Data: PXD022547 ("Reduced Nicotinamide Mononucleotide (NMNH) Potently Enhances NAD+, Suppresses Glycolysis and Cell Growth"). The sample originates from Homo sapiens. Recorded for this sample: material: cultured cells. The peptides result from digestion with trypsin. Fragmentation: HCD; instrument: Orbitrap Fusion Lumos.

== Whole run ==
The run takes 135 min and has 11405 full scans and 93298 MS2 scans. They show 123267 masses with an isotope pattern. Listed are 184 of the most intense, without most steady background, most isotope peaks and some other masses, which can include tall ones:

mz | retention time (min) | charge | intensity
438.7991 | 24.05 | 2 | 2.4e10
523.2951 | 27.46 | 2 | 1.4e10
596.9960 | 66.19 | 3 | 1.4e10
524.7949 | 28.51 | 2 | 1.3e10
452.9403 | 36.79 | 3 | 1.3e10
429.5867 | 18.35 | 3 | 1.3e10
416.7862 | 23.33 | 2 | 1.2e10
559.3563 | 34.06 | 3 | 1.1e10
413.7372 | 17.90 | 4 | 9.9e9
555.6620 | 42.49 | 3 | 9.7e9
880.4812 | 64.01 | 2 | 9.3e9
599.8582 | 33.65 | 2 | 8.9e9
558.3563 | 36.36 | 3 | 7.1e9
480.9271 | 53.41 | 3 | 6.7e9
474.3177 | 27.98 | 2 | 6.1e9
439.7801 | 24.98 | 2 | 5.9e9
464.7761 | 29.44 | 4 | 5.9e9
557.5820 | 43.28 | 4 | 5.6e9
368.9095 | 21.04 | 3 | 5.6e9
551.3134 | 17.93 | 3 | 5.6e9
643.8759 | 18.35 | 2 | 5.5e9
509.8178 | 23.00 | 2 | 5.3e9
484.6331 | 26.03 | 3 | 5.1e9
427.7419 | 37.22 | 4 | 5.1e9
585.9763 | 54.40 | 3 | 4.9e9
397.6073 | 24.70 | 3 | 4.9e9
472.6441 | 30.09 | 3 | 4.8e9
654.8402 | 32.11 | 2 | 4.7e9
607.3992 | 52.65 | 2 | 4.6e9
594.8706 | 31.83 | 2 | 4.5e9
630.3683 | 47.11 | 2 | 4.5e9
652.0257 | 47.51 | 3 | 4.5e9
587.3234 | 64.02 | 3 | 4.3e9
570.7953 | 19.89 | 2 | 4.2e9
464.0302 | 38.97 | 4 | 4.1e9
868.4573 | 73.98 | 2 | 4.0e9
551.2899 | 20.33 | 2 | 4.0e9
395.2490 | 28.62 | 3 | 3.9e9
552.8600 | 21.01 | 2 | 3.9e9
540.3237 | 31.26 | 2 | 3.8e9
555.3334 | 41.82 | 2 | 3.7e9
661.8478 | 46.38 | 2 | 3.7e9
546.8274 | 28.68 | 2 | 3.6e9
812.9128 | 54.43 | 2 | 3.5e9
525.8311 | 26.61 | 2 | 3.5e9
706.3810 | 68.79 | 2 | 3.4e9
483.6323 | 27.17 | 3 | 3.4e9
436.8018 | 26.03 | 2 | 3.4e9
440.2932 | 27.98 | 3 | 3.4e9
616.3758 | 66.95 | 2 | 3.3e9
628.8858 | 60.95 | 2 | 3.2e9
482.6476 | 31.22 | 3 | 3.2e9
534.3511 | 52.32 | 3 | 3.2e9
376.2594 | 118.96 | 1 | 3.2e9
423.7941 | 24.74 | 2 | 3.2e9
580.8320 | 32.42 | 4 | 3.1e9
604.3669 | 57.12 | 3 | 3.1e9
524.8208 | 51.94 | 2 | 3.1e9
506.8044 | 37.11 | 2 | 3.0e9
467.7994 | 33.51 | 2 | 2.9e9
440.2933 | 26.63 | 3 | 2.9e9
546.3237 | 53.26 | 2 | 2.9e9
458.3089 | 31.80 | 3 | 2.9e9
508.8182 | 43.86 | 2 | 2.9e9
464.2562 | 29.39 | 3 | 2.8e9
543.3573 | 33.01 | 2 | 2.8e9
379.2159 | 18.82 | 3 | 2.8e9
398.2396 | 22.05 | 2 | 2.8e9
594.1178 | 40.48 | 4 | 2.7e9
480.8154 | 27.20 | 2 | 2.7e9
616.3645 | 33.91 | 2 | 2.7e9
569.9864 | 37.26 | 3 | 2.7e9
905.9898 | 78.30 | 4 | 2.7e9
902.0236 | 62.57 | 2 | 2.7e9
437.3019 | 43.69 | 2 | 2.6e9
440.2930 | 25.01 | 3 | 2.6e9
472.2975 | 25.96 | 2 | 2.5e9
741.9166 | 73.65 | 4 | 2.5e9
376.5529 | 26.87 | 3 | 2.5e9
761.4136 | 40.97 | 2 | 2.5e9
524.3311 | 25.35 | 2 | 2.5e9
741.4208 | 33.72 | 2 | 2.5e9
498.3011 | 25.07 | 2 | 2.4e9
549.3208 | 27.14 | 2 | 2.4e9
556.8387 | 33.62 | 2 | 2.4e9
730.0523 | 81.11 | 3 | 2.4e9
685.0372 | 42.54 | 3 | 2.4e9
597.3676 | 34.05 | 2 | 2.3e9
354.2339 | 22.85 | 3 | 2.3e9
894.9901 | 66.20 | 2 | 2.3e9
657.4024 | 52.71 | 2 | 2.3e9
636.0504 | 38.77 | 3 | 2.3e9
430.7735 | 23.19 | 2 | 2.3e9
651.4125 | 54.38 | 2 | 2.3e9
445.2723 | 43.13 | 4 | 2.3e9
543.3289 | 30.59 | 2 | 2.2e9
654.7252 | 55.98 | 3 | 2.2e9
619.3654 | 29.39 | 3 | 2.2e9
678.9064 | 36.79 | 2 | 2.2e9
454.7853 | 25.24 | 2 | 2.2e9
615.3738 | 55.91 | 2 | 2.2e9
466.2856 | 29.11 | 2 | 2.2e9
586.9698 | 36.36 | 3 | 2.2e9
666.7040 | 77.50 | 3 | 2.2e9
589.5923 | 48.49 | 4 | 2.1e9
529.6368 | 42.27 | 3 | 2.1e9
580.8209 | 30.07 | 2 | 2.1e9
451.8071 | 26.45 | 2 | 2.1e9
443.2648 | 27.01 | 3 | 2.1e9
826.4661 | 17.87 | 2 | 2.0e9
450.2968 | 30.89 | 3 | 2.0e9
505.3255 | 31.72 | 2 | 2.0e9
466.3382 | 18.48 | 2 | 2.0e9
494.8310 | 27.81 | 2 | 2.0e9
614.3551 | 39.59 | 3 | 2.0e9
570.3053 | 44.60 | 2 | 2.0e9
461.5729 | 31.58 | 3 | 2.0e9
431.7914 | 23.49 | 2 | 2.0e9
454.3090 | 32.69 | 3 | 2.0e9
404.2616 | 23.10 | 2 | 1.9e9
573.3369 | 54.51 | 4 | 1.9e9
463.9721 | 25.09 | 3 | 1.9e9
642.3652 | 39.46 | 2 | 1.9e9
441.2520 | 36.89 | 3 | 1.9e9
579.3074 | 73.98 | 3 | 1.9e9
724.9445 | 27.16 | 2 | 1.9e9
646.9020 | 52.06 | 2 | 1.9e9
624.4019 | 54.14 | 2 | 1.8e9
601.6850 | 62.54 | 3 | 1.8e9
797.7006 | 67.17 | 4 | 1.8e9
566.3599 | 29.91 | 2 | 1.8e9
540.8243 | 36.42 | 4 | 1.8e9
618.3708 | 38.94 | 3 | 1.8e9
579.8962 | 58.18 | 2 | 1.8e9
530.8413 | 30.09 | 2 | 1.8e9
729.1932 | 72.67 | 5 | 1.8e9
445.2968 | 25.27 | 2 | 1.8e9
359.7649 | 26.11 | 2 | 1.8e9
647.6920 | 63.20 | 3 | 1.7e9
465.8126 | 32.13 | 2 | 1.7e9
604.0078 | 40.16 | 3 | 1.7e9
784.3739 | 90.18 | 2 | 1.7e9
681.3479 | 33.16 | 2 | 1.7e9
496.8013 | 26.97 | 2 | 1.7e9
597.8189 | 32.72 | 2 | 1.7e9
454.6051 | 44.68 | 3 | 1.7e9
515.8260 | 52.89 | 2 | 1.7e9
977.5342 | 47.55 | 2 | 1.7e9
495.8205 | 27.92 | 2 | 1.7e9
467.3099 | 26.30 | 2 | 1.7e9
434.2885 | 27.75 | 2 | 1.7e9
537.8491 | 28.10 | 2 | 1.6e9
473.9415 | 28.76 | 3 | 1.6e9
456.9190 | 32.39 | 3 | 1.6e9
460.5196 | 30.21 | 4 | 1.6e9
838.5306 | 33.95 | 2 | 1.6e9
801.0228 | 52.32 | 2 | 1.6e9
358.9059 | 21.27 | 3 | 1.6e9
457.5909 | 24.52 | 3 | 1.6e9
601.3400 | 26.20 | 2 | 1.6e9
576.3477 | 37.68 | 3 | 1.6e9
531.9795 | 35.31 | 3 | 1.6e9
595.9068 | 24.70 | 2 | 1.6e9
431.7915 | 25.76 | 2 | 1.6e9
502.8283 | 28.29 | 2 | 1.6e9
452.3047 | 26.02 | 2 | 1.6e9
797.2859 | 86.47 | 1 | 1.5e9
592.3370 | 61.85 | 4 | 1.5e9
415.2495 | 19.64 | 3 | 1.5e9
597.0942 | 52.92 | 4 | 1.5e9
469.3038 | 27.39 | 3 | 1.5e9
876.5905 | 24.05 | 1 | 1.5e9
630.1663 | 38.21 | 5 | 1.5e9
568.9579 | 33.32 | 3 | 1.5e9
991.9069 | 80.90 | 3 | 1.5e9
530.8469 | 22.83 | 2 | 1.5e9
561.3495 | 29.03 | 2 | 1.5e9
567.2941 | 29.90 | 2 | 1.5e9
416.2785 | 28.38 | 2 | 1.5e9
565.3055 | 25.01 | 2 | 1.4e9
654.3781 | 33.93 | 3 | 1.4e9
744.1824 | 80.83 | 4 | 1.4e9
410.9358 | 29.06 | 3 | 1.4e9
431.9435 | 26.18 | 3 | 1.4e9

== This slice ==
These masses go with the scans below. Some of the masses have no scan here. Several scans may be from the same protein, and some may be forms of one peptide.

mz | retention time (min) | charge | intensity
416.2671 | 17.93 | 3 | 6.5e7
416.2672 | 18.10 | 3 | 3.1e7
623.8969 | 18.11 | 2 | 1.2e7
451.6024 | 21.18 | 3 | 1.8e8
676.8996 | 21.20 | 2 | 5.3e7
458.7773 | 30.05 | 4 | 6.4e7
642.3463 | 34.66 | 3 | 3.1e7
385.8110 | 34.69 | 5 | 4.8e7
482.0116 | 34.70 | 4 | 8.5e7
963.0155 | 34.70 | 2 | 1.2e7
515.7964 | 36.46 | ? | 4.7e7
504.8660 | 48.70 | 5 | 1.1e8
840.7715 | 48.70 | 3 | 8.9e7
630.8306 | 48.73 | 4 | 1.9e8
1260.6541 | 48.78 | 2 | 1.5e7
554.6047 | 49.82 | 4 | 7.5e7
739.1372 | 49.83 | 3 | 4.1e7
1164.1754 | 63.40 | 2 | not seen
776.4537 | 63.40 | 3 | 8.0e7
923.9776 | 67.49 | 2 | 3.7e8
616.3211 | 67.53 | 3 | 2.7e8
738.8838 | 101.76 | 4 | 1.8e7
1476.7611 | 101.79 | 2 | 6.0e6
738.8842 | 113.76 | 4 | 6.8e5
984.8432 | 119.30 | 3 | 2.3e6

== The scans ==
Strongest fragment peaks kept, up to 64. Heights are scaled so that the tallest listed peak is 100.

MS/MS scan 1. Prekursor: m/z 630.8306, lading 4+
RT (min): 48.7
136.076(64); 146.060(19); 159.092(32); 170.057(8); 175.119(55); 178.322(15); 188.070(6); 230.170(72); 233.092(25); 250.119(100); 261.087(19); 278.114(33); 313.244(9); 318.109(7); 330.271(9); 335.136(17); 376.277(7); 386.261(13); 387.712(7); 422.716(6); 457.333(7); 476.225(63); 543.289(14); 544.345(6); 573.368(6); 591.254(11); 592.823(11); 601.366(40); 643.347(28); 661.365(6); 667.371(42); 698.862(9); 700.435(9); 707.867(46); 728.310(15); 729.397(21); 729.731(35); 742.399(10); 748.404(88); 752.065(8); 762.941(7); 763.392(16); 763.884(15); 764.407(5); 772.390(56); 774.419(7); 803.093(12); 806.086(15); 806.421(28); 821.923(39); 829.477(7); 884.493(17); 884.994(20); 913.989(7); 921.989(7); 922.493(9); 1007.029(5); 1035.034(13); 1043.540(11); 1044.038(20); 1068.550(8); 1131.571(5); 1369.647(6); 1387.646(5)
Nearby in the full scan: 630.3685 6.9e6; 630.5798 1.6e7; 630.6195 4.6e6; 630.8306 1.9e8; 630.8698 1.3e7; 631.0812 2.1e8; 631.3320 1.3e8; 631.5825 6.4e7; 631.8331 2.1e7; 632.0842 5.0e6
Best match: NYGWK(tmt)VEETVK(tmt)HDWDR, 99%
From: Thioredoxin reductase 1, cytoplasmic (TXNRD1, Q16881)
Peaks accounted for: 136.076: imm Y, 159.092: imm W, 175.119: y1+, 230.170: intact tag, 250.119: a2+, 261.087: b2-NH3+, 278.114: b2+, 318.109: b3-NH3+, 335.136: b3+, 457.333: internal K(tmt)V, 476.225: y3+, 543.289: y6++, 544.345: internal WK(tmt), 591.254: y4+, 592.823: y7++, 601.366: internal GWK(tmt), 643.347: y8++, 667.371: y12+++, 698.862: y9-H2O++, 700.435: internal GWK(tmt)V, 707.867: y9++, 728.310: y5+, 729.397: y13+++, 729.731: y13+++ 13C, 748.404: y14+++, 772.390: y10++, 821.923: y11++, 1068.550: y6-NH3+

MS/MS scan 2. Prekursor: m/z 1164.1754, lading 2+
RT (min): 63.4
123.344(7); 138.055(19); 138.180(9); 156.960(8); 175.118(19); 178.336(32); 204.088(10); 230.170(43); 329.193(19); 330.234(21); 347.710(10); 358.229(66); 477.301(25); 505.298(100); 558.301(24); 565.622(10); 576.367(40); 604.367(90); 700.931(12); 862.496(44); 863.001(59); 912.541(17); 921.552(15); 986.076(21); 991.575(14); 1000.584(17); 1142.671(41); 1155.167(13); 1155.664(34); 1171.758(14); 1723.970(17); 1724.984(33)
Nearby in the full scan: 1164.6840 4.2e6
Best match: (tmt)-QFVPIK(tmt)VEQIEAGTPGR, 90%
From: Thioredoxin reductase 1, cytoplasmic (TXNRD1, Q16881)
Peaks accounted for: 175.118: y1+, 230.170: intact tag, 329.193: y3+, 330.234: a1+, 358.229: b1+, 477.301: a2+, 505.298: b2+, 558.301: y6+, 576.367: a3+, 604.367: b3+, 862.496: y14++, 863.001: y14++ 13C, 912.541: b12-NH3++, 991.575: b14-NH3++, 1155.167: precursor-H2O++, 1155.664: precursor-NH3++, 1171.758: b6+, 1723.970: y14+, 1724.984: y14+ 13C

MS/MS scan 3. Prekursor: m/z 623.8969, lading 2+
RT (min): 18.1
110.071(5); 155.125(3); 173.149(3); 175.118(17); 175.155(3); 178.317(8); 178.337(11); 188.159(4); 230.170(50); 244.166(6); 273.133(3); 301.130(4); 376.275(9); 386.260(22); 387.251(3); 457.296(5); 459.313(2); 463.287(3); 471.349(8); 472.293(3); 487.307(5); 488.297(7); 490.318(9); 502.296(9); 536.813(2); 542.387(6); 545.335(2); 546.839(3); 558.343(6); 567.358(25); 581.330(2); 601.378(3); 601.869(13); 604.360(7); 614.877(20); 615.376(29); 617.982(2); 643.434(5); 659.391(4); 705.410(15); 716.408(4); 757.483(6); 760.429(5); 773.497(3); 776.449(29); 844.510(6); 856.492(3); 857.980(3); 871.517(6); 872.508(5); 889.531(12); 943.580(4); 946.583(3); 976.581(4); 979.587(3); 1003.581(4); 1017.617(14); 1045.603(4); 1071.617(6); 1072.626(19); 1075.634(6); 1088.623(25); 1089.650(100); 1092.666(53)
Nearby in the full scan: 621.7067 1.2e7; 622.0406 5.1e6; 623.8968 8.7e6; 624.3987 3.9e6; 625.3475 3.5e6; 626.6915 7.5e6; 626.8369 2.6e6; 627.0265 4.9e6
Best match: IK(tmt)ATNNK(tmt), 99%
From: Thioredoxin reductase 1, cytoplasmic (TXNRD1, Q16881)
Peaks accounted for: 230.170: intact tag, 376.275: y1+, 471.349: b2+, 490.318: y2+, 542.387: b3+, 558.343: y6-H2O++, 567.358: y6++, 604.360: y3+, 615.376: precursor-NH3++, 643.434: b4+, 705.410: y4+, 757.483: b5+, 776.449: y5+, 871.517: b6+

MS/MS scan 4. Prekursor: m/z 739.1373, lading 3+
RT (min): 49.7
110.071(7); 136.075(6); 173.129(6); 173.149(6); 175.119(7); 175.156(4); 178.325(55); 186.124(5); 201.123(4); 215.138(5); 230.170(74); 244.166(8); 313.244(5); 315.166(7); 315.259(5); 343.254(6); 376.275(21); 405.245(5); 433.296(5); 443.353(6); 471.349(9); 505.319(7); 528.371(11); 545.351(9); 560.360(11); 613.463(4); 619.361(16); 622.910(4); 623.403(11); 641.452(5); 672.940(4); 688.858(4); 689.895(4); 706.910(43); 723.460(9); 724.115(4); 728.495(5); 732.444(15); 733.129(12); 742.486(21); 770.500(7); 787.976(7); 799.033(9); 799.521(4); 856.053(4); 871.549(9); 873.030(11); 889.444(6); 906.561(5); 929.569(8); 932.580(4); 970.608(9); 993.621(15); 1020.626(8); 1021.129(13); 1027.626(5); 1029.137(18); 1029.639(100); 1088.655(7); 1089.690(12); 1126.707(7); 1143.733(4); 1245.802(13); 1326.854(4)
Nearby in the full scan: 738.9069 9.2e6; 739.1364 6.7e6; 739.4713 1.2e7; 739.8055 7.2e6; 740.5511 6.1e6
Best match: K(tmt)IGLETVGVK(tmt)INEK(tmt), 95%
From: Thioredoxin reductase 1, cytoplasmic (TXNRD1, Q16881)
Peaks accounted for: 230.170: intact tag, 376.275: y1+, 443.353: a2+, 471.349: b2+, 505.319: y2+, 528.371: b3+, 545.351: y5++, 613.463: a4+, 619.361: y3+, 623.403: y7++, 641.452: b4+, 672.940: y8++, 723.460: y9++, 732.444: y4+, 733.129: precursor-H2O+++, 742.486: b10++, 770.500: b5+, 787.976: y10++, 799.033: b11++, 856.053: b12++, 871.549: b6+, 873.030: y12++, 929.569: y13++, 970.608: b7+, 1027.626: b8+, 1089.690: y5+, 1126.707: b9+, 1245.802: y7+, 1326.854: y8-H2O+

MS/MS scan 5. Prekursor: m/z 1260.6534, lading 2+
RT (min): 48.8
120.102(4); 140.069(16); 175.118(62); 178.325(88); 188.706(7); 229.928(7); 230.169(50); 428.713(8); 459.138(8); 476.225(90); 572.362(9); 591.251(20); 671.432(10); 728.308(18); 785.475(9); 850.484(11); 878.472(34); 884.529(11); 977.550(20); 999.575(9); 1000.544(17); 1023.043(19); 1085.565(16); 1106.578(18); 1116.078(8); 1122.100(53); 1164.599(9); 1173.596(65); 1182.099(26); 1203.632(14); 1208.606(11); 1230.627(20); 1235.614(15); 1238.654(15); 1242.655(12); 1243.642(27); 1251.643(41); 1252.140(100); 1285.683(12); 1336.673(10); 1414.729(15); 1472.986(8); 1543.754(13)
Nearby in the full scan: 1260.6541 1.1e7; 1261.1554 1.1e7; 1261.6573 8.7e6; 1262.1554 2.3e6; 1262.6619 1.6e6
The same neutral mass as scan 1, at another charge and at about the same time. Recurring here: that scan's y1+, y3+, y4+ and y5+.
Best match: NYGWK(tmt)VEETVK(tmt)HDWDR, 99%
From: Thioredoxin reductase 1, cytoplasmic (TXNRD1, Q16881)
Peaks accounted for: 175.118: y1+, 230.169: intact tag, 476.225: y3+, 591.251: y4+, 728.308: y5+, 878.472: b5+, 977.550: b6+, 1000.544: y12++, 1023.043: b13++, 1085.565: y6+, 1106.578: b7+, 1116.078: b14++, 1122.100: y14++, 1164.599: b15-H2O++, 1173.596: b15++, 1203.632: y15++, 1235.614: b8+, 1251.643: precursor-H2O++, 1252.140: precursor-NH3++, 1285.683: y8+, 1336.673: b9+, 1414.729: y9+, 1543.754: y10+

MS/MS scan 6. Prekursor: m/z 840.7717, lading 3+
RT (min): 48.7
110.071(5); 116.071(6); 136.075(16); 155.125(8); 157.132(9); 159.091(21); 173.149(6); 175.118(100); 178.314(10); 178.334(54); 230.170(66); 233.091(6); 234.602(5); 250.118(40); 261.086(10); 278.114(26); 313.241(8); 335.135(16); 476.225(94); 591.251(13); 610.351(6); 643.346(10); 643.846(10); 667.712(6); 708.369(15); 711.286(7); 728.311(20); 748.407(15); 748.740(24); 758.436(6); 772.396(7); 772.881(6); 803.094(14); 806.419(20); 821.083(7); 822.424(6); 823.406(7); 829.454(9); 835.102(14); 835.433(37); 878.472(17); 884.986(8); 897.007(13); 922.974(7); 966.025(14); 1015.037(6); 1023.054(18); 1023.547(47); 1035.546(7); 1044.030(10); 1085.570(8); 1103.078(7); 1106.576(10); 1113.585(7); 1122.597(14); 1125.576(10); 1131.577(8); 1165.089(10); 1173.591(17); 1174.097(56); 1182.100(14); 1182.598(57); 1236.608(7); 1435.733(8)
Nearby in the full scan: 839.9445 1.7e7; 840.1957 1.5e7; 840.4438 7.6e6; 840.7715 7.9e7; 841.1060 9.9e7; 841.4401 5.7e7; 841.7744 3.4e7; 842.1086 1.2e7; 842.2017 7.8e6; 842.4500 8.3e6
Same neutral mass as scan 1, in a different charge state and at about the same time. Recurring here: that scan's b3+, y1+, y3+, y4+, y5+, y8++, y10++ and y14+++.
Best match: NYGWK(tmt)VEETVK(tmt)HDWDR, 99%
From: Thioredoxin reductase 1, cytoplasmic (TXNRD1, Q16881)
Peaks accounted for: 110.071: imm H, 136.075: imm Y, 159.091: imm W, 175.118: y1+, 230.170: intact tag, 250.118: a2+, 261.086: b2-NH3+, 278.114: b2+, 335.135: b3+, 476.225: y3+, 591.251: y4+, 610.351: internal K(tmt)HD, 643.346: y8++, 643.846: y8++ 13C, 711.286: y5-NH3+, 728.311: y5+, 748.407: y14+++, 748.740: y14+++ 13C, 772.396: y10++, 835.102: precursor-NH3+++, 835.433: precursor-NH3+++ 13C, 878.472: b5+, 897.007: b11++, 1023.054: b13++, 1085.570: y6+, 1106.576: b7+, 1113.585: y14-NH3++, 1165.089: b15-NH3++, 1173.591: b15++, 1435.733: b10+

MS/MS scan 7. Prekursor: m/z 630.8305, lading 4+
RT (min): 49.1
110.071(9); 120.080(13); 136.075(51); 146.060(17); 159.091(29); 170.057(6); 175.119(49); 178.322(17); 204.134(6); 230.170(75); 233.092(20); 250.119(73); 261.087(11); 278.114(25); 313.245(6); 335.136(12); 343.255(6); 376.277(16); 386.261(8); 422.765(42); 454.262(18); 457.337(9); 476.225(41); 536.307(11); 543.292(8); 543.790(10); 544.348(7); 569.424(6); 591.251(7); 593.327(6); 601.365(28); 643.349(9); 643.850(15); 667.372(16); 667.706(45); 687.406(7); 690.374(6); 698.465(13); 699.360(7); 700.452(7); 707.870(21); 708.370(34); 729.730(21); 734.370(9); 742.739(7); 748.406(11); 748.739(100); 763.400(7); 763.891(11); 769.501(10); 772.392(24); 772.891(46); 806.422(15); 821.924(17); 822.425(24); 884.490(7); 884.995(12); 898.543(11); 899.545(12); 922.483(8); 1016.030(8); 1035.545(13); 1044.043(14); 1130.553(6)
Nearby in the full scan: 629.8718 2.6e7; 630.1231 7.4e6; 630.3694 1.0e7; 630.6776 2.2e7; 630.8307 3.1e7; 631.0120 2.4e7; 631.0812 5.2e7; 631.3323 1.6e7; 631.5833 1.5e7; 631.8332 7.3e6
Same neutral mass as scan 6, in a different charge state and at about the same time. Shared peaks include that scan's b2+, b3+, y1+, y3+, y4+, y8++, y10++ and y14+++.
Best match: NYGWK(tmt)VEETVK(tmt)HDWDR, 99%
From: Thioredoxin reductase 1, cytoplasmic (TXNRD1, Q16881)
Peaks accounted for: 110.071: imm H, 136.075: imm Y, 159.091: imm W, 175.119: y1+, 230.170: intact tag, 250.119: a2+, 261.087: b2-NH3+, 278.114: b2+, 335.136: b3+, 476.225: y3+, 543.292: y6++, 543.790: y6++ 13C, 591.251: y4+, 601.365: internal GWK(tmt), 643.349: y8++, 667.372: y12+++, 699.360: y9-NH3++, 707.870: y9++, 708.370: y9++ 13C, 748.406: y14+++, 772.392: y10++, 821.924: y11++, 822.425: y11++ 13C

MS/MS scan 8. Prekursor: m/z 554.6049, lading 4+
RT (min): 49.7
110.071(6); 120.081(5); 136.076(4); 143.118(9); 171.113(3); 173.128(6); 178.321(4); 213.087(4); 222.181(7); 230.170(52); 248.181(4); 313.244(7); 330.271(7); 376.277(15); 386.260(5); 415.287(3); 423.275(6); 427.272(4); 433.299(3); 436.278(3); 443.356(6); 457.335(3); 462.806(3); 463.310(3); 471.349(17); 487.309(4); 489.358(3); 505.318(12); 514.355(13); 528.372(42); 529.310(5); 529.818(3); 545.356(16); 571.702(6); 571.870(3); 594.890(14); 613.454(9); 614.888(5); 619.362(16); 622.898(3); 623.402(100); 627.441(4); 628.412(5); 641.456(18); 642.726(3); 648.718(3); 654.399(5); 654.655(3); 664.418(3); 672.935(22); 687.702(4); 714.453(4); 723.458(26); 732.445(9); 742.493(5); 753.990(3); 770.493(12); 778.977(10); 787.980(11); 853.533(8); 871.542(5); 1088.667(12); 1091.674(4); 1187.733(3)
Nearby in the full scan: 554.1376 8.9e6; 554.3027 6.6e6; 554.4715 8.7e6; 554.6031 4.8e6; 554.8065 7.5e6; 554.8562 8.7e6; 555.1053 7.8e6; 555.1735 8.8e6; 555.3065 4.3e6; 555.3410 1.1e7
Same neutral mass as scan 4, at another charge and at about the same time. The peaks in common include that scan's y2+, y3+, y4+, y5++, y7++, y8++, y9++ and y10++.
Best match: K(tmt)IGLETVGVK(tmt)INEK(tmt), 99%
From: Thioredoxin reductase 1, cytoplasmic (TXNRD1, Q16881)
Peaks accounted for: 143.118: internal IG-CO, 171.113: internal IG, 230.170: intact tag, 330.271: a1+, 376.277: y1+, 427.272: b6-H2O++, 436.278: b6++, 443.356: a2+, 457.335: internal VK(tmt), 471.349: b2+, 487.309: y2-H2O+, 505.318: y2+, 514.355: internal GVK(tmt), 528.372: b3+, 545.356: y5++, 594.890: y6++, 614.888: y7-NH3++, 619.362: y3+, 623.402: y7++, 627.441: internal GVK(tmt)I, 641.456: b4+, 664.418: y8-NH3++, 672.935: y8++, 714.453: y9-H2O++, 723.458: y9++, 732.445: y4+, 770.493: b5+, 778.977: y10-H2O++, 787.980: y10++, 853.533: b6-H2O+, 871.542: b6+

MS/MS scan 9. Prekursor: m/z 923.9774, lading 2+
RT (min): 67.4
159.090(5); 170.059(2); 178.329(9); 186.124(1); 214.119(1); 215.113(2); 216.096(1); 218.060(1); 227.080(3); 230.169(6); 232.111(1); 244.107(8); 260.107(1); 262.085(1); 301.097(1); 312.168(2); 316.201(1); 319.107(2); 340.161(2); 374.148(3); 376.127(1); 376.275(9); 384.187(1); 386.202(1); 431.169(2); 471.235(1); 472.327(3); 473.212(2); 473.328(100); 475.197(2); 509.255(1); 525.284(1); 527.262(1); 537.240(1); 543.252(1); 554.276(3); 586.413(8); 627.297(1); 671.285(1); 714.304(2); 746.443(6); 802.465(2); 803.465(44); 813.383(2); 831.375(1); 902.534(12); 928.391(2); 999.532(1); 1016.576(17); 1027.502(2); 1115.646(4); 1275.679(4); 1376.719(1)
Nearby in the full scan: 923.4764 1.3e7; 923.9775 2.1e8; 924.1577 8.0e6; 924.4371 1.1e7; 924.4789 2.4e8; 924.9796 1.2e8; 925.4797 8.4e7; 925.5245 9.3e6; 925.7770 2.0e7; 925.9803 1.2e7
Best match: WGLGGTC(cam)VNVGC(cam)IPK(tmt), 99%
From: Thioredoxin reductase 1, cytoplasmic (TXNRD1, Q16881) (or a close relative)
Peaks accounted for: 159.090: imm W, 186.124: internal VN-CO, 214.119: internal VN, 216.096: internal GGT, 218.060: internal GC(cam), 230.169: intact tag, 232.111: internal C(cam)V-CO, 244.107: b2+, 260.107: internal C(cam)V, 262.085: internal TC(cam), 301.097: internal GTC(cam)-H2O, 319.107: internal GTC(cam), 374.148: internal C(cam)VN, 376.127: internal GGTC(cam), 376.275: y1+, 431.169: internal NVGC(cam), 471.235: b5+, 473.328: y2+, 475.197: internal TC(cam)VN, 554.276: b6-H2O+, 586.413: y3+, 714.304: b7-H2O+, 746.443: y4+, 803.465: y5+, 831.375: b8+, 902.534: y6+, 928.391: b9-NH3+, 1016.576: y7+, 1115.646: y8+, 1275.679: y9+, 1376.719: y10+

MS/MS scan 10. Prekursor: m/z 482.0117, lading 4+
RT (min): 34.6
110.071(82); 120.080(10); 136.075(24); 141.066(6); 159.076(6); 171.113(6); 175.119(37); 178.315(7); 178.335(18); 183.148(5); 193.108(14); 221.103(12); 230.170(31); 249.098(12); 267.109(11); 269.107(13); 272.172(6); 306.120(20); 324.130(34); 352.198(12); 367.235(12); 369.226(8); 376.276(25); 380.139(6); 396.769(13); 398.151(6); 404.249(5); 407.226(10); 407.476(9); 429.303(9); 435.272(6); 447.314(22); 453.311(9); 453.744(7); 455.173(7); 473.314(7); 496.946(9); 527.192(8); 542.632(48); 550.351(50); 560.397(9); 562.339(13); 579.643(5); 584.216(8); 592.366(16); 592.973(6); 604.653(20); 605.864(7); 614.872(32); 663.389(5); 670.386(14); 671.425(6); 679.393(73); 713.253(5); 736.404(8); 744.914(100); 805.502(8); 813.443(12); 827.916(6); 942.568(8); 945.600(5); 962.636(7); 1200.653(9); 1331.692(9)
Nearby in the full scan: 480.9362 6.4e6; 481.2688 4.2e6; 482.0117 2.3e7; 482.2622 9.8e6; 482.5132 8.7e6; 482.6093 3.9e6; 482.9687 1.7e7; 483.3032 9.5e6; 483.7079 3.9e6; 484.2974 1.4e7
Best match: IGEHMEEHGIK(tmt)FIR, 99%
From: Thioredoxin reductase 1, cytoplasmic (TXNRD1, Q16881)
Peaks accounted for: 110.071: imm H, 120.080: imm F, 171.113: b2+, 175.119: y1+, 230.170: intact tag, 249.098: internal EH-H2O, 267.109: internal EH, 269.107: internal HM, 306.120: internal GEH-H2O, 324.130: internal GEH, 367.235: y7+++, 380.139: internal EHM-H2O, 396.769: y4++, 398.151: internal EHM, 407.226: y11++++, 407.476: y11++++ 13C, 435.272: y3+, 453.311: y5++, 453.744: y13++++, 455.173: internal GEHM, 496.946: y10+++, 527.192: internal EHME, 542.632: y11+++, 550.351: y7++, 604.653: y13+++, 605.864: y8-H2O++, 614.872: y8++, 670.386: y9-H2O++, 679.393: y9++, 736.404: y10-NH3++, 744.914: y10++, 813.443: y11++, 945.600: y6-NH3+, 962.636: y6+

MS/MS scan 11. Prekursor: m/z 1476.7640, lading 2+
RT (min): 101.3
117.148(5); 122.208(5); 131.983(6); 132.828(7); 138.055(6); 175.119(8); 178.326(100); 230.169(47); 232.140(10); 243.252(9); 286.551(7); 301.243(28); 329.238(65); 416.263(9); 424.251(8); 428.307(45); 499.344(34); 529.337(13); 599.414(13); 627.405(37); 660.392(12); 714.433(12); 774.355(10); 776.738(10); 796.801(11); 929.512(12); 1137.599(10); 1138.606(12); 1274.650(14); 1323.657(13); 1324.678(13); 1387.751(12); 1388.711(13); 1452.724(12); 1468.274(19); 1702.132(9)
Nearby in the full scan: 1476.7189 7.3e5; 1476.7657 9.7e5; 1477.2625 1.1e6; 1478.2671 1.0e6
Best match: (tmt)-VVAQSTNSEEIIEGEYNTVMLAIGR, 99%
From: Thioredoxin reductase 1, cytoplasmic (TXNRD1, Q16881)
Peaks accounted for: 175.119: y1+, 230.169: intact tag, 232.140: y2+, 301.243: a1+, 329.238: b1+, 416.263: y4+, 428.307: b2+, 499.344: b3+, 529.337: y5+, 627.405: b4+, 660.392: y6+, 714.433: b5+, 929.512: b7+, 1137.599: y10+, 1138.606: y10+ 13C, 1274.650: b10+, 1323.657: y12+, 1387.751: b11+, 1452.724: y13+, 1468.274: precursor-NH3++

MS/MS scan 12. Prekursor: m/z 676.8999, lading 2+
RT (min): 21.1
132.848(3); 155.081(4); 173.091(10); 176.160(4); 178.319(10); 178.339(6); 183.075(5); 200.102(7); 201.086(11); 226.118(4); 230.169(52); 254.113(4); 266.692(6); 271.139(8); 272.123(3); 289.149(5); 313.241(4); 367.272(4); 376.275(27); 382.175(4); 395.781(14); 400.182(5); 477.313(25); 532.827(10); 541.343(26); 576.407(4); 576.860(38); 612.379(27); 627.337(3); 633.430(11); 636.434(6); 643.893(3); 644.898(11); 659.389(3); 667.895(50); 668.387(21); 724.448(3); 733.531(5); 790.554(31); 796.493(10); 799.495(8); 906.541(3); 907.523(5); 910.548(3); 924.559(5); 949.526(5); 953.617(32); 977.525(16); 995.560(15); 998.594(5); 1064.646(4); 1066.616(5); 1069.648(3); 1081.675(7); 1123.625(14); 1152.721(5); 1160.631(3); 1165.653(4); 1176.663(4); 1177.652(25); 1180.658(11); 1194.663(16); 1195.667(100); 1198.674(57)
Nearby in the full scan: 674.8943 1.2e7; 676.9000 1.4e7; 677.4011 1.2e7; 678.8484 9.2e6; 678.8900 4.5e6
Best match: EAAQYGK(tmt)K(tmt), 99%
From: Thioredoxin reductase 1, cytoplasmic (TXNRD1, Q16881)
Peaks accounted for: 173.091: a2+, 183.075: b2-H2O+, 200.102: internal AQ, 201.086: b2+, 230.169: intact tag, 254.113: b3-H2O+, 271.139: internal AAQ, 272.123: b3+, 376.275: y1+, 382.175: b4-H2O+, 400.182: b4+, 477.313: y4++, 532.827: y5-NH3++, 541.343: y5++, 576.860: y6++, 612.379: y7++, 667.895: precursor-H2O++, 668.387: precursor-NH3++, 733.531: y2+, 790.554: y3+, 949.526: a7+, 953.617: y4+, 977.525: b7+, 1064.646: y5-NH3+, 1081.675: y5+, 1152.721: y6+

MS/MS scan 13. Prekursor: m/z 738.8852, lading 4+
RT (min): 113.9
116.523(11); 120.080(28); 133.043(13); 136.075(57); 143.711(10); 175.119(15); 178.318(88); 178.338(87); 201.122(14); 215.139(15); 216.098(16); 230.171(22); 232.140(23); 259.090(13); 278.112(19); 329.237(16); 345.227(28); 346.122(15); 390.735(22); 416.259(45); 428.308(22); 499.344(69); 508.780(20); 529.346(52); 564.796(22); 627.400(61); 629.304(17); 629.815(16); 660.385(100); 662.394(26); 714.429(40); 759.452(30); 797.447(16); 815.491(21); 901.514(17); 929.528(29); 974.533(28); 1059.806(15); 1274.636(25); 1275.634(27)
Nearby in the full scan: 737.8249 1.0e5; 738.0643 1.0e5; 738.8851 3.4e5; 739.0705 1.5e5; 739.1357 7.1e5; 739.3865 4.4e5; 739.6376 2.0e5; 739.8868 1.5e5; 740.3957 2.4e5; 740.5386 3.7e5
Same neutral mass as scan 11, at another charge, but 13 min later. Shared peaks include scan 11's b5+, b7+, b10+, y1+, y2+, y4+, y5+ and y6+.
Best match: (tmt)-VVAQSTNSEEIIEGEYNTVMLAIGR, 99%
From: Thioredoxin reductase 1, cytoplasmic (TXNRD1, Q16881)
Peaks accounted for: 136.075: imm Y, 175.119: y1+, 201.122: internal TV, 216.098: internal QS, 230.171: intact tag, 232.140: y2+, 259.090: internal EE, 278.112: internal YN, 329.237: b1+, 345.227: y3+, 346.122: internal SEE, 416.259: y4+, 428.308: b2+, 499.344: b3+, 529.346: y5+, 627.400: b4+, 660.385: y6+, 714.429: b5+, 759.452: y7+, 815.491: b6+, 929.528: b7+, 974.533: y9+, 1274.636: b10+, 1275.634: b10+ 13C

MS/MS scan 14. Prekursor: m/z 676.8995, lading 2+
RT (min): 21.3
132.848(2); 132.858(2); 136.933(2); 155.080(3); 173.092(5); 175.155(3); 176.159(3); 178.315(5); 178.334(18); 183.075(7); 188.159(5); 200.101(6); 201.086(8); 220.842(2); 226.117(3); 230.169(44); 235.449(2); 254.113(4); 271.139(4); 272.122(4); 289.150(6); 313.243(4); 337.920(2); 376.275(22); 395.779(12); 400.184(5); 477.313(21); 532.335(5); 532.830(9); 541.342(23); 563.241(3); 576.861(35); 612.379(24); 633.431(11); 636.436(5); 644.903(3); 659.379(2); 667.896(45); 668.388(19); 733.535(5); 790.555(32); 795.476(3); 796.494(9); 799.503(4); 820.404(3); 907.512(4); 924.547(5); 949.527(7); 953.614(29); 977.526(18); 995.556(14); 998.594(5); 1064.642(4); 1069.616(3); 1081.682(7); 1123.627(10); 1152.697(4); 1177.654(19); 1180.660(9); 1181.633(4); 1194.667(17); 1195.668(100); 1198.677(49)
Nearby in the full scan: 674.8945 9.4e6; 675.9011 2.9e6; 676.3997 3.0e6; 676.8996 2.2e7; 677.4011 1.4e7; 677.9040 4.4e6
The same precursor as scan 12 and at about the same time. Shared peaks include scan 12's y3+, y4+, y4++, y5+, y5++, y6+, y6++ and y7++.
Best match: EAAQYGK(tmt)K(tmt), 99%
From: Thioredoxin reductase 1, cytoplasmic (TXNRD1, Q16881)
Peaks accounted for: 173.092: a2+, 183.075: b2-H2O+, 200.101: internal AQ, 201.086: b2+, 230.169: intact tag, 254.113: b3-H2O+, 271.139: internal AAQ, 272.122: b3+, 376.275: y1+, 400.184: b4+, 477.313: y4++, 532.830: y5-NH3++, 541.342: y5++, 563.241: b5+, 576.861: y6++, 612.379: y7++, 667.896: precursor-H2O++, 668.388: precursor-NH3++, 733.535: y2+, 790.555: y3+, 949.527: a7+, 953.614: y4+, 977.526: b7+, 1064.642: y5-NH3+, 1081.682: y5+, 1152.697: y6+

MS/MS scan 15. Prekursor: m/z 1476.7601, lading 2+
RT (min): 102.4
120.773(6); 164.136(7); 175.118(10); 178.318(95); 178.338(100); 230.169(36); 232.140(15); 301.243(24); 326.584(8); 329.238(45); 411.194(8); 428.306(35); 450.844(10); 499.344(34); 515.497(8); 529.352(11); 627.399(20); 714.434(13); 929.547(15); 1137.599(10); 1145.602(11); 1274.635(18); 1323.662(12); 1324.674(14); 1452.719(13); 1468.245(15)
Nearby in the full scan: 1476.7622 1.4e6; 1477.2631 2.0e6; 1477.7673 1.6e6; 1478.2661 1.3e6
The same neutral mass as scan 13, at another charge, but 11 min earlier. Recurring here: scan 13's b2+, b3+, b4+, b5+, b10+, y1+, y2+ and y5+.
Best match: (tmt)-VVAQSTNSEEIIEGEYNTVMLAIGR, 99%
From: Thioredoxin reductase 1, cytoplasmic (TXNRD1, Q16881)
Peaks accounted for: 175.118: y1+, 230.169: intact tag, 232.140: y2+, 301.243: a1+, 329.238: b1+, 428.306: b2+, 499.344: b3+, 529.352: y5+, 627.399: b4+, 714.434: b5+, 1137.599: y10+, 1145.602: b9+, 1274.635: b10+, 1323.662: y12+, 1324.674: y12+ 13C, 1452.719: y13+, 1468.245: precursor-NH3++

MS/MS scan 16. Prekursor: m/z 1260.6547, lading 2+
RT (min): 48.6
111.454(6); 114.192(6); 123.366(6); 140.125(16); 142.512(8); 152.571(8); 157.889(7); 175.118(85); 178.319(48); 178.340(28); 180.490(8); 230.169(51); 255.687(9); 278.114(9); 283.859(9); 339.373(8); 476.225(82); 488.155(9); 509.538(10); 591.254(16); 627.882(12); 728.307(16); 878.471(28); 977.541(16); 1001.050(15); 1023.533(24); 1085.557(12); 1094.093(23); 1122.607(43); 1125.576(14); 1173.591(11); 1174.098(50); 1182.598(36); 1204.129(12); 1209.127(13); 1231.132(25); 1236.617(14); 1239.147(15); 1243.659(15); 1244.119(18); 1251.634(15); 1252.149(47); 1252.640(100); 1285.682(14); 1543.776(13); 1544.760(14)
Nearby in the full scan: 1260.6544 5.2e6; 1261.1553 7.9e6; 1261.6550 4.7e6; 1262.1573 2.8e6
Same neutral mass as scan 1, at another charge and at about the same time. The peaks in common include that scan's b2+, y1+, y3+, y4+ and y5+.
Best match: NYGWK(tmt)VEETVK(tmt)HDWDR, 99%
From: Thioredoxin reductase 1, cytoplasmic (TXNRD1, Q16881)
Peaks accounted for: 175.118: y1+, 230.169: intact tag, 278.114: b2+, 476.225: y3+, 591.254: y4+, 728.307: y5+, 878.471: b5+, 977.541: b6+, 1085.557: y6+, 1173.591: b15++, 1251.634: precursor-H2O++, 1252.149: precursor-NH3++, 1252.640: precursor-NH3++ 13C, 1285.682: y8+, 1543.776: y10+

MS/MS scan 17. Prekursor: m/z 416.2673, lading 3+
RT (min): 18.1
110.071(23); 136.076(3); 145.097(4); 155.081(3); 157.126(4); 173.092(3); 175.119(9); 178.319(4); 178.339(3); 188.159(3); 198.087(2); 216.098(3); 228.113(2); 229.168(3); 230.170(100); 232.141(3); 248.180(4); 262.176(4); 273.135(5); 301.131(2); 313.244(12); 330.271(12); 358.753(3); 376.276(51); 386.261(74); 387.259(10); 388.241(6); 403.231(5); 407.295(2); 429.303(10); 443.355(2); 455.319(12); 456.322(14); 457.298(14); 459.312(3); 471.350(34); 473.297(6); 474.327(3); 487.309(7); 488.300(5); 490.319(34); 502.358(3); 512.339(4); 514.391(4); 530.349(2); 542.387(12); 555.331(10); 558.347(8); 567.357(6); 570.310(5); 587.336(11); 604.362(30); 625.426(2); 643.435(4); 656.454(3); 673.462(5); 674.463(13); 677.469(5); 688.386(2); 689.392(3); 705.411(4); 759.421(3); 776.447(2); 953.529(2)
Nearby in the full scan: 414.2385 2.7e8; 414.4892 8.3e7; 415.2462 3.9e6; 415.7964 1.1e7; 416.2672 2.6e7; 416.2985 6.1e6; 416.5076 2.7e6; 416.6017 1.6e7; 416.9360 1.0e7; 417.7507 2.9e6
Same neutral mass as scan 3, in a different charge state and at about the same time. The peaks in common include scan 3's b3+, b4+, y1+, y2+, y3+, y4+, y5+ and y6++.
Best match: IK(tmt)ATNNK(tmt), 99%
From: Thioredoxin reductase 1, cytoplasmic (TXNRD1, Q16881)
Peaks accounted for: 230.170: intact tag, 376.276: y1+, 443.355: a2+, 471.350: b2+, 473.297: y2-NH3+, 490.319: y2+, 512.339: internal K(tmt)AT-H2O, 514.391: a3+, 530.349: internal K(tmt)AT, 542.387: b3+, 558.347: y6-H2O++, 567.357: y6++, 587.336: y3-NH3+, 604.362: y3+, 625.426: b4-H2O+, 643.435: b4+, 688.386: y4-NH3+, 705.411: y4+, 759.421: y5-NH3+, 776.447: y5+

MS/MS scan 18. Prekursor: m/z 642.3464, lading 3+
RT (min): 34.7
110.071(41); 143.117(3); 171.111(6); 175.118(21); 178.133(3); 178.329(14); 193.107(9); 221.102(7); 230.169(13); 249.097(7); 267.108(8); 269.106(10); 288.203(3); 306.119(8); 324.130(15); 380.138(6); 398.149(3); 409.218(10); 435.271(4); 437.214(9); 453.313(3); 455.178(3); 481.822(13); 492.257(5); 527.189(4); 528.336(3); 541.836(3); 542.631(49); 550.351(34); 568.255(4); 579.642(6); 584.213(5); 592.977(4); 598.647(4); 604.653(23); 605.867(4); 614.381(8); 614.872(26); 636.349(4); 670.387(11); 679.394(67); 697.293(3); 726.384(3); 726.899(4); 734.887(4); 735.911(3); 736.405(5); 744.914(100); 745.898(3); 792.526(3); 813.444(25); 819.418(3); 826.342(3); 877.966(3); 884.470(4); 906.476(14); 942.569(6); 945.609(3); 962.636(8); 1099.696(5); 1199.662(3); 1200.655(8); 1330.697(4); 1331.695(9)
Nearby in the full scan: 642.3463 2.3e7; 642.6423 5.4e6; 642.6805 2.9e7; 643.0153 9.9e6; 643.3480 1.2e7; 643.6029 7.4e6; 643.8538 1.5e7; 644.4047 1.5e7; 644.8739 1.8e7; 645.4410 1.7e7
The same neutral mass as scan 10, at another charge and at about the same time. Recurring here: that scan's y6+, y7++, y8++, y9++, y10++, y11++, y11+++ and y13+++.
Best match: IGEHMEEHGIK(tmt)FIR, 99%
From: Thioredoxin reductase 1, cytoplasmic (TXNRD1, Q16881)
Peaks accounted for: 110.071: imm H, 143.117: a2+, 171.111: b2+, 175.118: y1+, 230.169: intact tag, 249.097: internal EH-H2O, 267.108: internal EH, 269.106: internal HM, 288.203: y2+, 306.119: internal GEH-H2O, 324.130: internal GEH, 380.138: internal EHM-H2O, 398.149: internal EHM, 409.218: a4+, 435.271: y3+, 437.214: b4+, 453.313: y5++, 481.822: y6++, 527.189: internal EHME, 541.836: y7-NH3++, 542.631: y11+++, 550.351: y7++, 568.255: b5+, 604.653: y13+++, 605.867: y8-H2O++, 614.872: y8++, 636.349: precursor-H2O+++, 670.387: y9-H2O++, 679.394: y9++, 697.293: b6+, 735.911: y10-H2O++, 736.405: y10-NH3++, 744.914: y10++, 792.526: y4+, 813.444: y11++, 819.418: b12++, 826.342: b7+, 877.966: y12++, 906.476: y13++, 945.609: y6-NH3+, 962.636: y6+, 1099.696: y7+

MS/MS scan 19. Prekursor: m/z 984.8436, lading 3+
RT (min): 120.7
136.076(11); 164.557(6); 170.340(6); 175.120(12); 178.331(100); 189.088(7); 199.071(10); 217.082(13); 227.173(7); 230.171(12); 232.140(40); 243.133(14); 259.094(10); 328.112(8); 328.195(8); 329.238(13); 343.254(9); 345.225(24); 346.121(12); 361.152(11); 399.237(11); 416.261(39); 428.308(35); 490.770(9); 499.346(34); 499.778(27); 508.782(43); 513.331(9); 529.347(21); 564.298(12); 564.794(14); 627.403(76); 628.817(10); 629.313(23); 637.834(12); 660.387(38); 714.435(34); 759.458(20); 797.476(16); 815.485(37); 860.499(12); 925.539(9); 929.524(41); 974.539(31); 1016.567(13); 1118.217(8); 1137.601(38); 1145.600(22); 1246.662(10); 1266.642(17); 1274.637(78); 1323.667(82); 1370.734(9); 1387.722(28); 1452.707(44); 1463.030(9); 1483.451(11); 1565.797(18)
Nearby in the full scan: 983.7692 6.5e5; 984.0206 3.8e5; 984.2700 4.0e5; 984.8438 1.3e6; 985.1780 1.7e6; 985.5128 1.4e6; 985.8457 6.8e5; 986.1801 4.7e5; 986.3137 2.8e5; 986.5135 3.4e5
The same neutral mass as scan 13, at another charge, but 7 min later. The peaks in common include scan 13's y1+, y2+, y3+, y4+, y5+, y6+, y7+ and y9+.
Best match: (tmt)-VVAQSTNSEEIIEGEYNTVMLAIGR, 99%
From: Thioredoxin reductase 1, cytoplasmic (TXNRD1, Q16881)
Peaks accounted for: 136.076: imm Y, 175.120: y1+, 189.088: internal ST, 199.071: internal SE-H2O, 217.082: internal SE, 230.171: intact tag, 232.140: y2+, 243.133: internal EI, 259.094: internal EE, 328.195: y3-NH3+, 329.238: b1+, 345.225: y3+, 399.237: y4-NH3+, 416.261: y4+, 428.308: b2+, 499.346: b3+, 529.347: y5+, 627.403: b4+, 660.387: y6+, 714.435: b5+, 759.458: y7+, 797.476: b6-H2O+, 815.485: b6+, 860.499: y8+, 929.524: b7+, 974.539: y9+, 1016.567: b8+, 1137.601: y10+, 1145.600: b9+, 1266.642: y11+, 1274.637: b10+, 1323.667: y12+, 1387.722: b11+, 1452.707: y13+, 1565.797: y14+

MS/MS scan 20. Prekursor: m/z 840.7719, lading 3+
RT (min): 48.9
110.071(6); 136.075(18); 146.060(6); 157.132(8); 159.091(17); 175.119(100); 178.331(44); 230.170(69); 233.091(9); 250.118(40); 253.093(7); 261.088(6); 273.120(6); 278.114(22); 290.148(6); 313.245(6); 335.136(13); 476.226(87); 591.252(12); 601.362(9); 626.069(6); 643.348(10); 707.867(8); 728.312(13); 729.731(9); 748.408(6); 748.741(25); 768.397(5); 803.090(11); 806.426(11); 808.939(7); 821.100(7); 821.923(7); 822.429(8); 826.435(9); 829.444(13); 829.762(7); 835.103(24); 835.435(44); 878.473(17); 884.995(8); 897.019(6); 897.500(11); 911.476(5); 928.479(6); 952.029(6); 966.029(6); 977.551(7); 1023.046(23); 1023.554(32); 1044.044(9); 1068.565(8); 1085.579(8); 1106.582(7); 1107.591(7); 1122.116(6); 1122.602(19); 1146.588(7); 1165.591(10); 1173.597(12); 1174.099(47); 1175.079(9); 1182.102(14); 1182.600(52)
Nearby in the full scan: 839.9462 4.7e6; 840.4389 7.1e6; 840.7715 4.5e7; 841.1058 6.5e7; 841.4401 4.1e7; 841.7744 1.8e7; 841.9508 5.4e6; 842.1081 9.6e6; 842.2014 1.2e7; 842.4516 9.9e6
Same neutral mass as scan 1, at another charge and at about the same time. The peaks in common include scan 1's y1+, y3+, y4+, y5+, y8++, y9++, y11++ and y14+++.
Best match: NYGWK(tmt)VEETVK(tmt)HDWDR, 99%
From: Thioredoxin reductase 1, cytoplasmic (TXNRD1, Q16881)
Peaks accounted for: 110.071: imm H, 136.075: imm Y, 159.091: imm W, 175.119: y1+, 230.170: intact tag, 250.118: a2+, 253.093: internal HD, 261.088: b2-NH3+, 273.120: y2-NH3+, 278.114: b2+, 290.148: y2+, 335.136: b3+, 476.226: y3+, 591.252: y4+, 601.362: internal GWK(tmt), 643.348: y8++, 707.867: y9++, 728.312: y5+, 748.408: y14+++, 821.923: y11++, 822.429: y11++ 13C, 835.103: precursor-NH3+++, 835.435: precursor-NH3+++ 13C, 878.473: b5+, 977.551: b6+, 1023.046: b13++, 1023.554: b13++ 13C, 1085.579: y6+, 1106.582: b7+, 1107.591: b7+ 13C, 1122.116: y14++, 1173.597: b15++

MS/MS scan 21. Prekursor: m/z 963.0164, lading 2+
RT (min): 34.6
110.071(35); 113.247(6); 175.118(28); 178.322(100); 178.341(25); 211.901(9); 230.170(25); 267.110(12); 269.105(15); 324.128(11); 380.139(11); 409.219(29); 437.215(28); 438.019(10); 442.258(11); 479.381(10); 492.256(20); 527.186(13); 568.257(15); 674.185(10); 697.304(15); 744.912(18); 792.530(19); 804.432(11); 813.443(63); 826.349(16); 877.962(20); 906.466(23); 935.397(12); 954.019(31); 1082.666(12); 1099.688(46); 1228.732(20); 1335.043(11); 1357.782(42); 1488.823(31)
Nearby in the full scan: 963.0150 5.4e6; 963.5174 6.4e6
The same neutral mass as scan 10, in a different charge state and at about the same time. Recurring here: scan 10's y1+, y10++ and y11++.
Best match: IGEHMEEHGIK(tmt)FIR, 99%
From: Thioredoxin reductase 1, cytoplasmic (TXNRD1, Q16881)
Peaks accounted for: 110.071: imm H, 175.118: y1+, 230.170: intact tag, 267.110: internal EH, 269.105: internal HM, 324.128: internal GEH, 409.219: a4+, 437.215: b4+, 568.257: b5+, 697.304: b6+, 744.912: y10++, 792.530: y4+, 804.432: y11-H2O++, 813.443: y11++, 826.349: b7+, 877.962: y12++, 906.466: y13++, 954.019: precursor-H2O++, 1082.666: y7-NH3+, 1099.688: y7+, 1228.732: y8+, 1357.782: y9+, 1488.823: y10+

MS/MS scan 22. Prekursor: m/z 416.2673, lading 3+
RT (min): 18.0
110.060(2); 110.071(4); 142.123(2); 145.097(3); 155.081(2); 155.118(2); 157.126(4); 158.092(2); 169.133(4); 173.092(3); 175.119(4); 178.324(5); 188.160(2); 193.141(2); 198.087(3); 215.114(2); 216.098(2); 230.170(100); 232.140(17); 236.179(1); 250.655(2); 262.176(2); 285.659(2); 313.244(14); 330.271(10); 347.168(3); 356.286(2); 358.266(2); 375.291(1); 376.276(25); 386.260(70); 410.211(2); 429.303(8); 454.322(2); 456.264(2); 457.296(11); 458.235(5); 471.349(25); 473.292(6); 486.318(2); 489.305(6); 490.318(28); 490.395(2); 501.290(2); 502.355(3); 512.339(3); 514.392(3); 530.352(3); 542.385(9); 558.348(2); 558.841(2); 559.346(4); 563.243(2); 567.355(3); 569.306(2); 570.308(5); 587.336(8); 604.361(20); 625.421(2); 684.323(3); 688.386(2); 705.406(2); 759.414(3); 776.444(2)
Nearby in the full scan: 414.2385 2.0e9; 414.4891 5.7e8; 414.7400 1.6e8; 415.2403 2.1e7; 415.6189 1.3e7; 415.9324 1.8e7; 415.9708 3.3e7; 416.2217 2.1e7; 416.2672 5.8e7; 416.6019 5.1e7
Same precursor as scan 17 and at about the same time. Recurring here: that scan's b2+, b3+, y1+, y2+, y3+, y4+, y5+ and y6++.
Best match: IK(tmt)ATNNK(tmt), 99%
From: Thioredoxin reductase 1, cytoplasmic (TXNRD1, Q16881)
Peaks accounted for: 230.170: intact tag, 236.179: b2++, 358.266: y1-H2O+, 376.276: y1+, 454.322: b2-NH3+, 471.349: b2+, 473.292: y2-NH3+, 490.318: y2+, 512.339: internal K(tmt)AT-H2O, 514.392: a3+, 530.352: internal K(tmt)AT, 542.385: b3+, 558.348: y6-H2O++, 558.841: y6-NH3++, 567.355: y6++, 587.336: y3-NH3+, 604.361: y3+, 625.421: b4-H2O+, 688.386: y4-NH3+, 705.406: y4+, 759.414: y5-NH3+, 776.444: y5+

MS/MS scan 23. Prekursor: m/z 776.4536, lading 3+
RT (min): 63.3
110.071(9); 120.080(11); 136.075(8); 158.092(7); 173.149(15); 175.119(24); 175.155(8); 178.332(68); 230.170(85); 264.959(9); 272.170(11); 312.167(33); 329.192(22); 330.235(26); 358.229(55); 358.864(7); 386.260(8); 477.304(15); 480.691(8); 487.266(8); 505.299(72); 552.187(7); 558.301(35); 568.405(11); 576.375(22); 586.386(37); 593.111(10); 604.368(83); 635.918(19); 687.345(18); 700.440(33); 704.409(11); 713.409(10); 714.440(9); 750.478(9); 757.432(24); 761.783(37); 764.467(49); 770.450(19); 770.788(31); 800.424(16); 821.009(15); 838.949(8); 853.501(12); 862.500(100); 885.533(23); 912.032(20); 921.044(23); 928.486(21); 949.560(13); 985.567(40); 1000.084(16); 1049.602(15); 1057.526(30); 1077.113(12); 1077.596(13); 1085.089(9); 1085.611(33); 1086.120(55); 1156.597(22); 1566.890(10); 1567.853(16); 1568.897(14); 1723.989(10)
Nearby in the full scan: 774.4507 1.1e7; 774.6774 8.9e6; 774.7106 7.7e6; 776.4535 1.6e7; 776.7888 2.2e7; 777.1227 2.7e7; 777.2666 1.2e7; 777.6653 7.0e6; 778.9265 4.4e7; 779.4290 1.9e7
The same neutral mass as scan 2, in a different charge state and at about the same time. Shared peaks include scan 2's b1+, b2+, b3+, y1+, y3+, y6+, y14+ and y14++.
Best match: (tmt)-QFVPIK(tmt)VEQIEAGTPGR, 99%
From: Thioredoxin reductase 1, cytoplasmic (TXNRD1, Q16881)
Peaks accounted for: 120.080: imm F, 158.092: y1-NH3+, 175.119: y1+, 230.170: intact tag, 312.167: y3-NH3+, 329.192: y3+, 330.235: a1+, 358.229: b1+, 477.304: a2+, 487.266: y5+, 505.299: b2+, 558.301: y6+, 568.405: internal PIK(tmt), 576.375: a3+, 586.386: b6++, 604.368: b3+, 635.918: b7++, 687.345: y7+, 700.440: b8++, 757.432: y12++, 764.467: b9++, 770.450: precursor-H2O+++, 770.788: precursor-NH3+++, 800.424: y8+, 821.009: b10++, 853.501: y14-H2O++, 862.500: y14++, 885.533: b11++, 912.032: y15++, 921.044: b12++, 928.486: y9+, 949.560: b13++, 985.567: y16++, 1000.084: b14++, 1057.526: y10+, 1077.113: b16++, 1156.597: y11+, 1723.989: y14+

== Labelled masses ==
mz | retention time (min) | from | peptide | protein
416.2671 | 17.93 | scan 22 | IK(tmt)ATNNK(tmt) | TXNRD1
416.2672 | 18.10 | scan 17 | IK(tmt)ATNNK(tmt) | TXNRD1
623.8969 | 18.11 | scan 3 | IK(tmt)ATNNK(tmt) | TXNRD1
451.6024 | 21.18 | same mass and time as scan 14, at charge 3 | EAAQYGK(tmt)K(tmt) | TXNRD1
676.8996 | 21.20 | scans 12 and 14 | EAAQYGK(tmt)K(tmt) | TXNRD1
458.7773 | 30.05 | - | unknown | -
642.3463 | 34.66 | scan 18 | IGEHMEEHGIK(tmt)FIR | TXNRD1
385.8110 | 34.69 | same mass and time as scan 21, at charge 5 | IGEHMEEHGIK(tmt)FIR | TXNRD1
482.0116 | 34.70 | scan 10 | IGEHMEEHGIK(tmt)FIR | TXNRD1
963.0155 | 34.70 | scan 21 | IGEHMEEHGIK(tmt)FIR | TXNRD1
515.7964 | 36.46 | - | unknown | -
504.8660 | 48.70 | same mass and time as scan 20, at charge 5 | NYGWK(tmt)VEETVK(tmt)HDWDR | TXNRD1
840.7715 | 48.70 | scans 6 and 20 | NYGWK(tmt)VEETVK(tmt)HDWDR | TXNRD1
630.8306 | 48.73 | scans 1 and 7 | NYGWK(tmt)VEETVK(tmt)HDWDR | TXNRD1
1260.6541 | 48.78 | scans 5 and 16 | NYGWK(tmt)VEETVK(tmt)HDWDR | TXNRD1
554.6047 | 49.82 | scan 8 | K(tmt)IGLETVGVK(tmt)INEK(tmt) | TXNRD1
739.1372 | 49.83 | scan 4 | K(tmt)IGLETVGVK(tmt)INEK(tmt) | TXNRD1
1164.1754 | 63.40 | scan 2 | (tmt)-QFVPIK(tmt)VEQIEAGTPGR | TXNRD1
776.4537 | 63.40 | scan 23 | (tmt)-QFVPIK(tmt)VEQIEAGTPGR | TXNRD1
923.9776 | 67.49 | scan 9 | WGLGGTC(cam)VNVGC(cam)IPK(tmt) | TXNRD1 (or a close relative)
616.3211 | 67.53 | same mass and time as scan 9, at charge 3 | WGLGGTC(cam)VNVGC(cam)IPK(tmt) | TXNRD1 (or a close relative)
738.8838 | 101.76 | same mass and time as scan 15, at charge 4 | (tmt)-VVAQSTNSEEIIEGEYNTVMLAIGR | TXNRD1
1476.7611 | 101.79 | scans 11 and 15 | (tmt)-VVAQSTNSEEIIEGEYNTVMLAIGR | TXNRD1
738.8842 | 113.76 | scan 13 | (tmt)-VVAQSTNSEEIIEGEYNTVMLAIGR | TXNRD1
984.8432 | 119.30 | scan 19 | (tmt)-VVAQSTNSEEIIEGEYNTVMLAIGR | TXNRD1

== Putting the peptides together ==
- Scans 1, 2, 3, 4, 5, 6, 7, 8, 9, 10, 11, 12, 13, 14, 15, 16, 17, 18, 19, 20, 21, 22 and 23: 8 peptides of Thioredoxin reductase 1, cytoplasmic (TXNRD1, Q16881). These scans cover residues 180-187, 203-217, 235-250, 290-296, 386-416, 419-443 and 449-462 of its 649 residues. 1 of the peptides could also come from a close relative.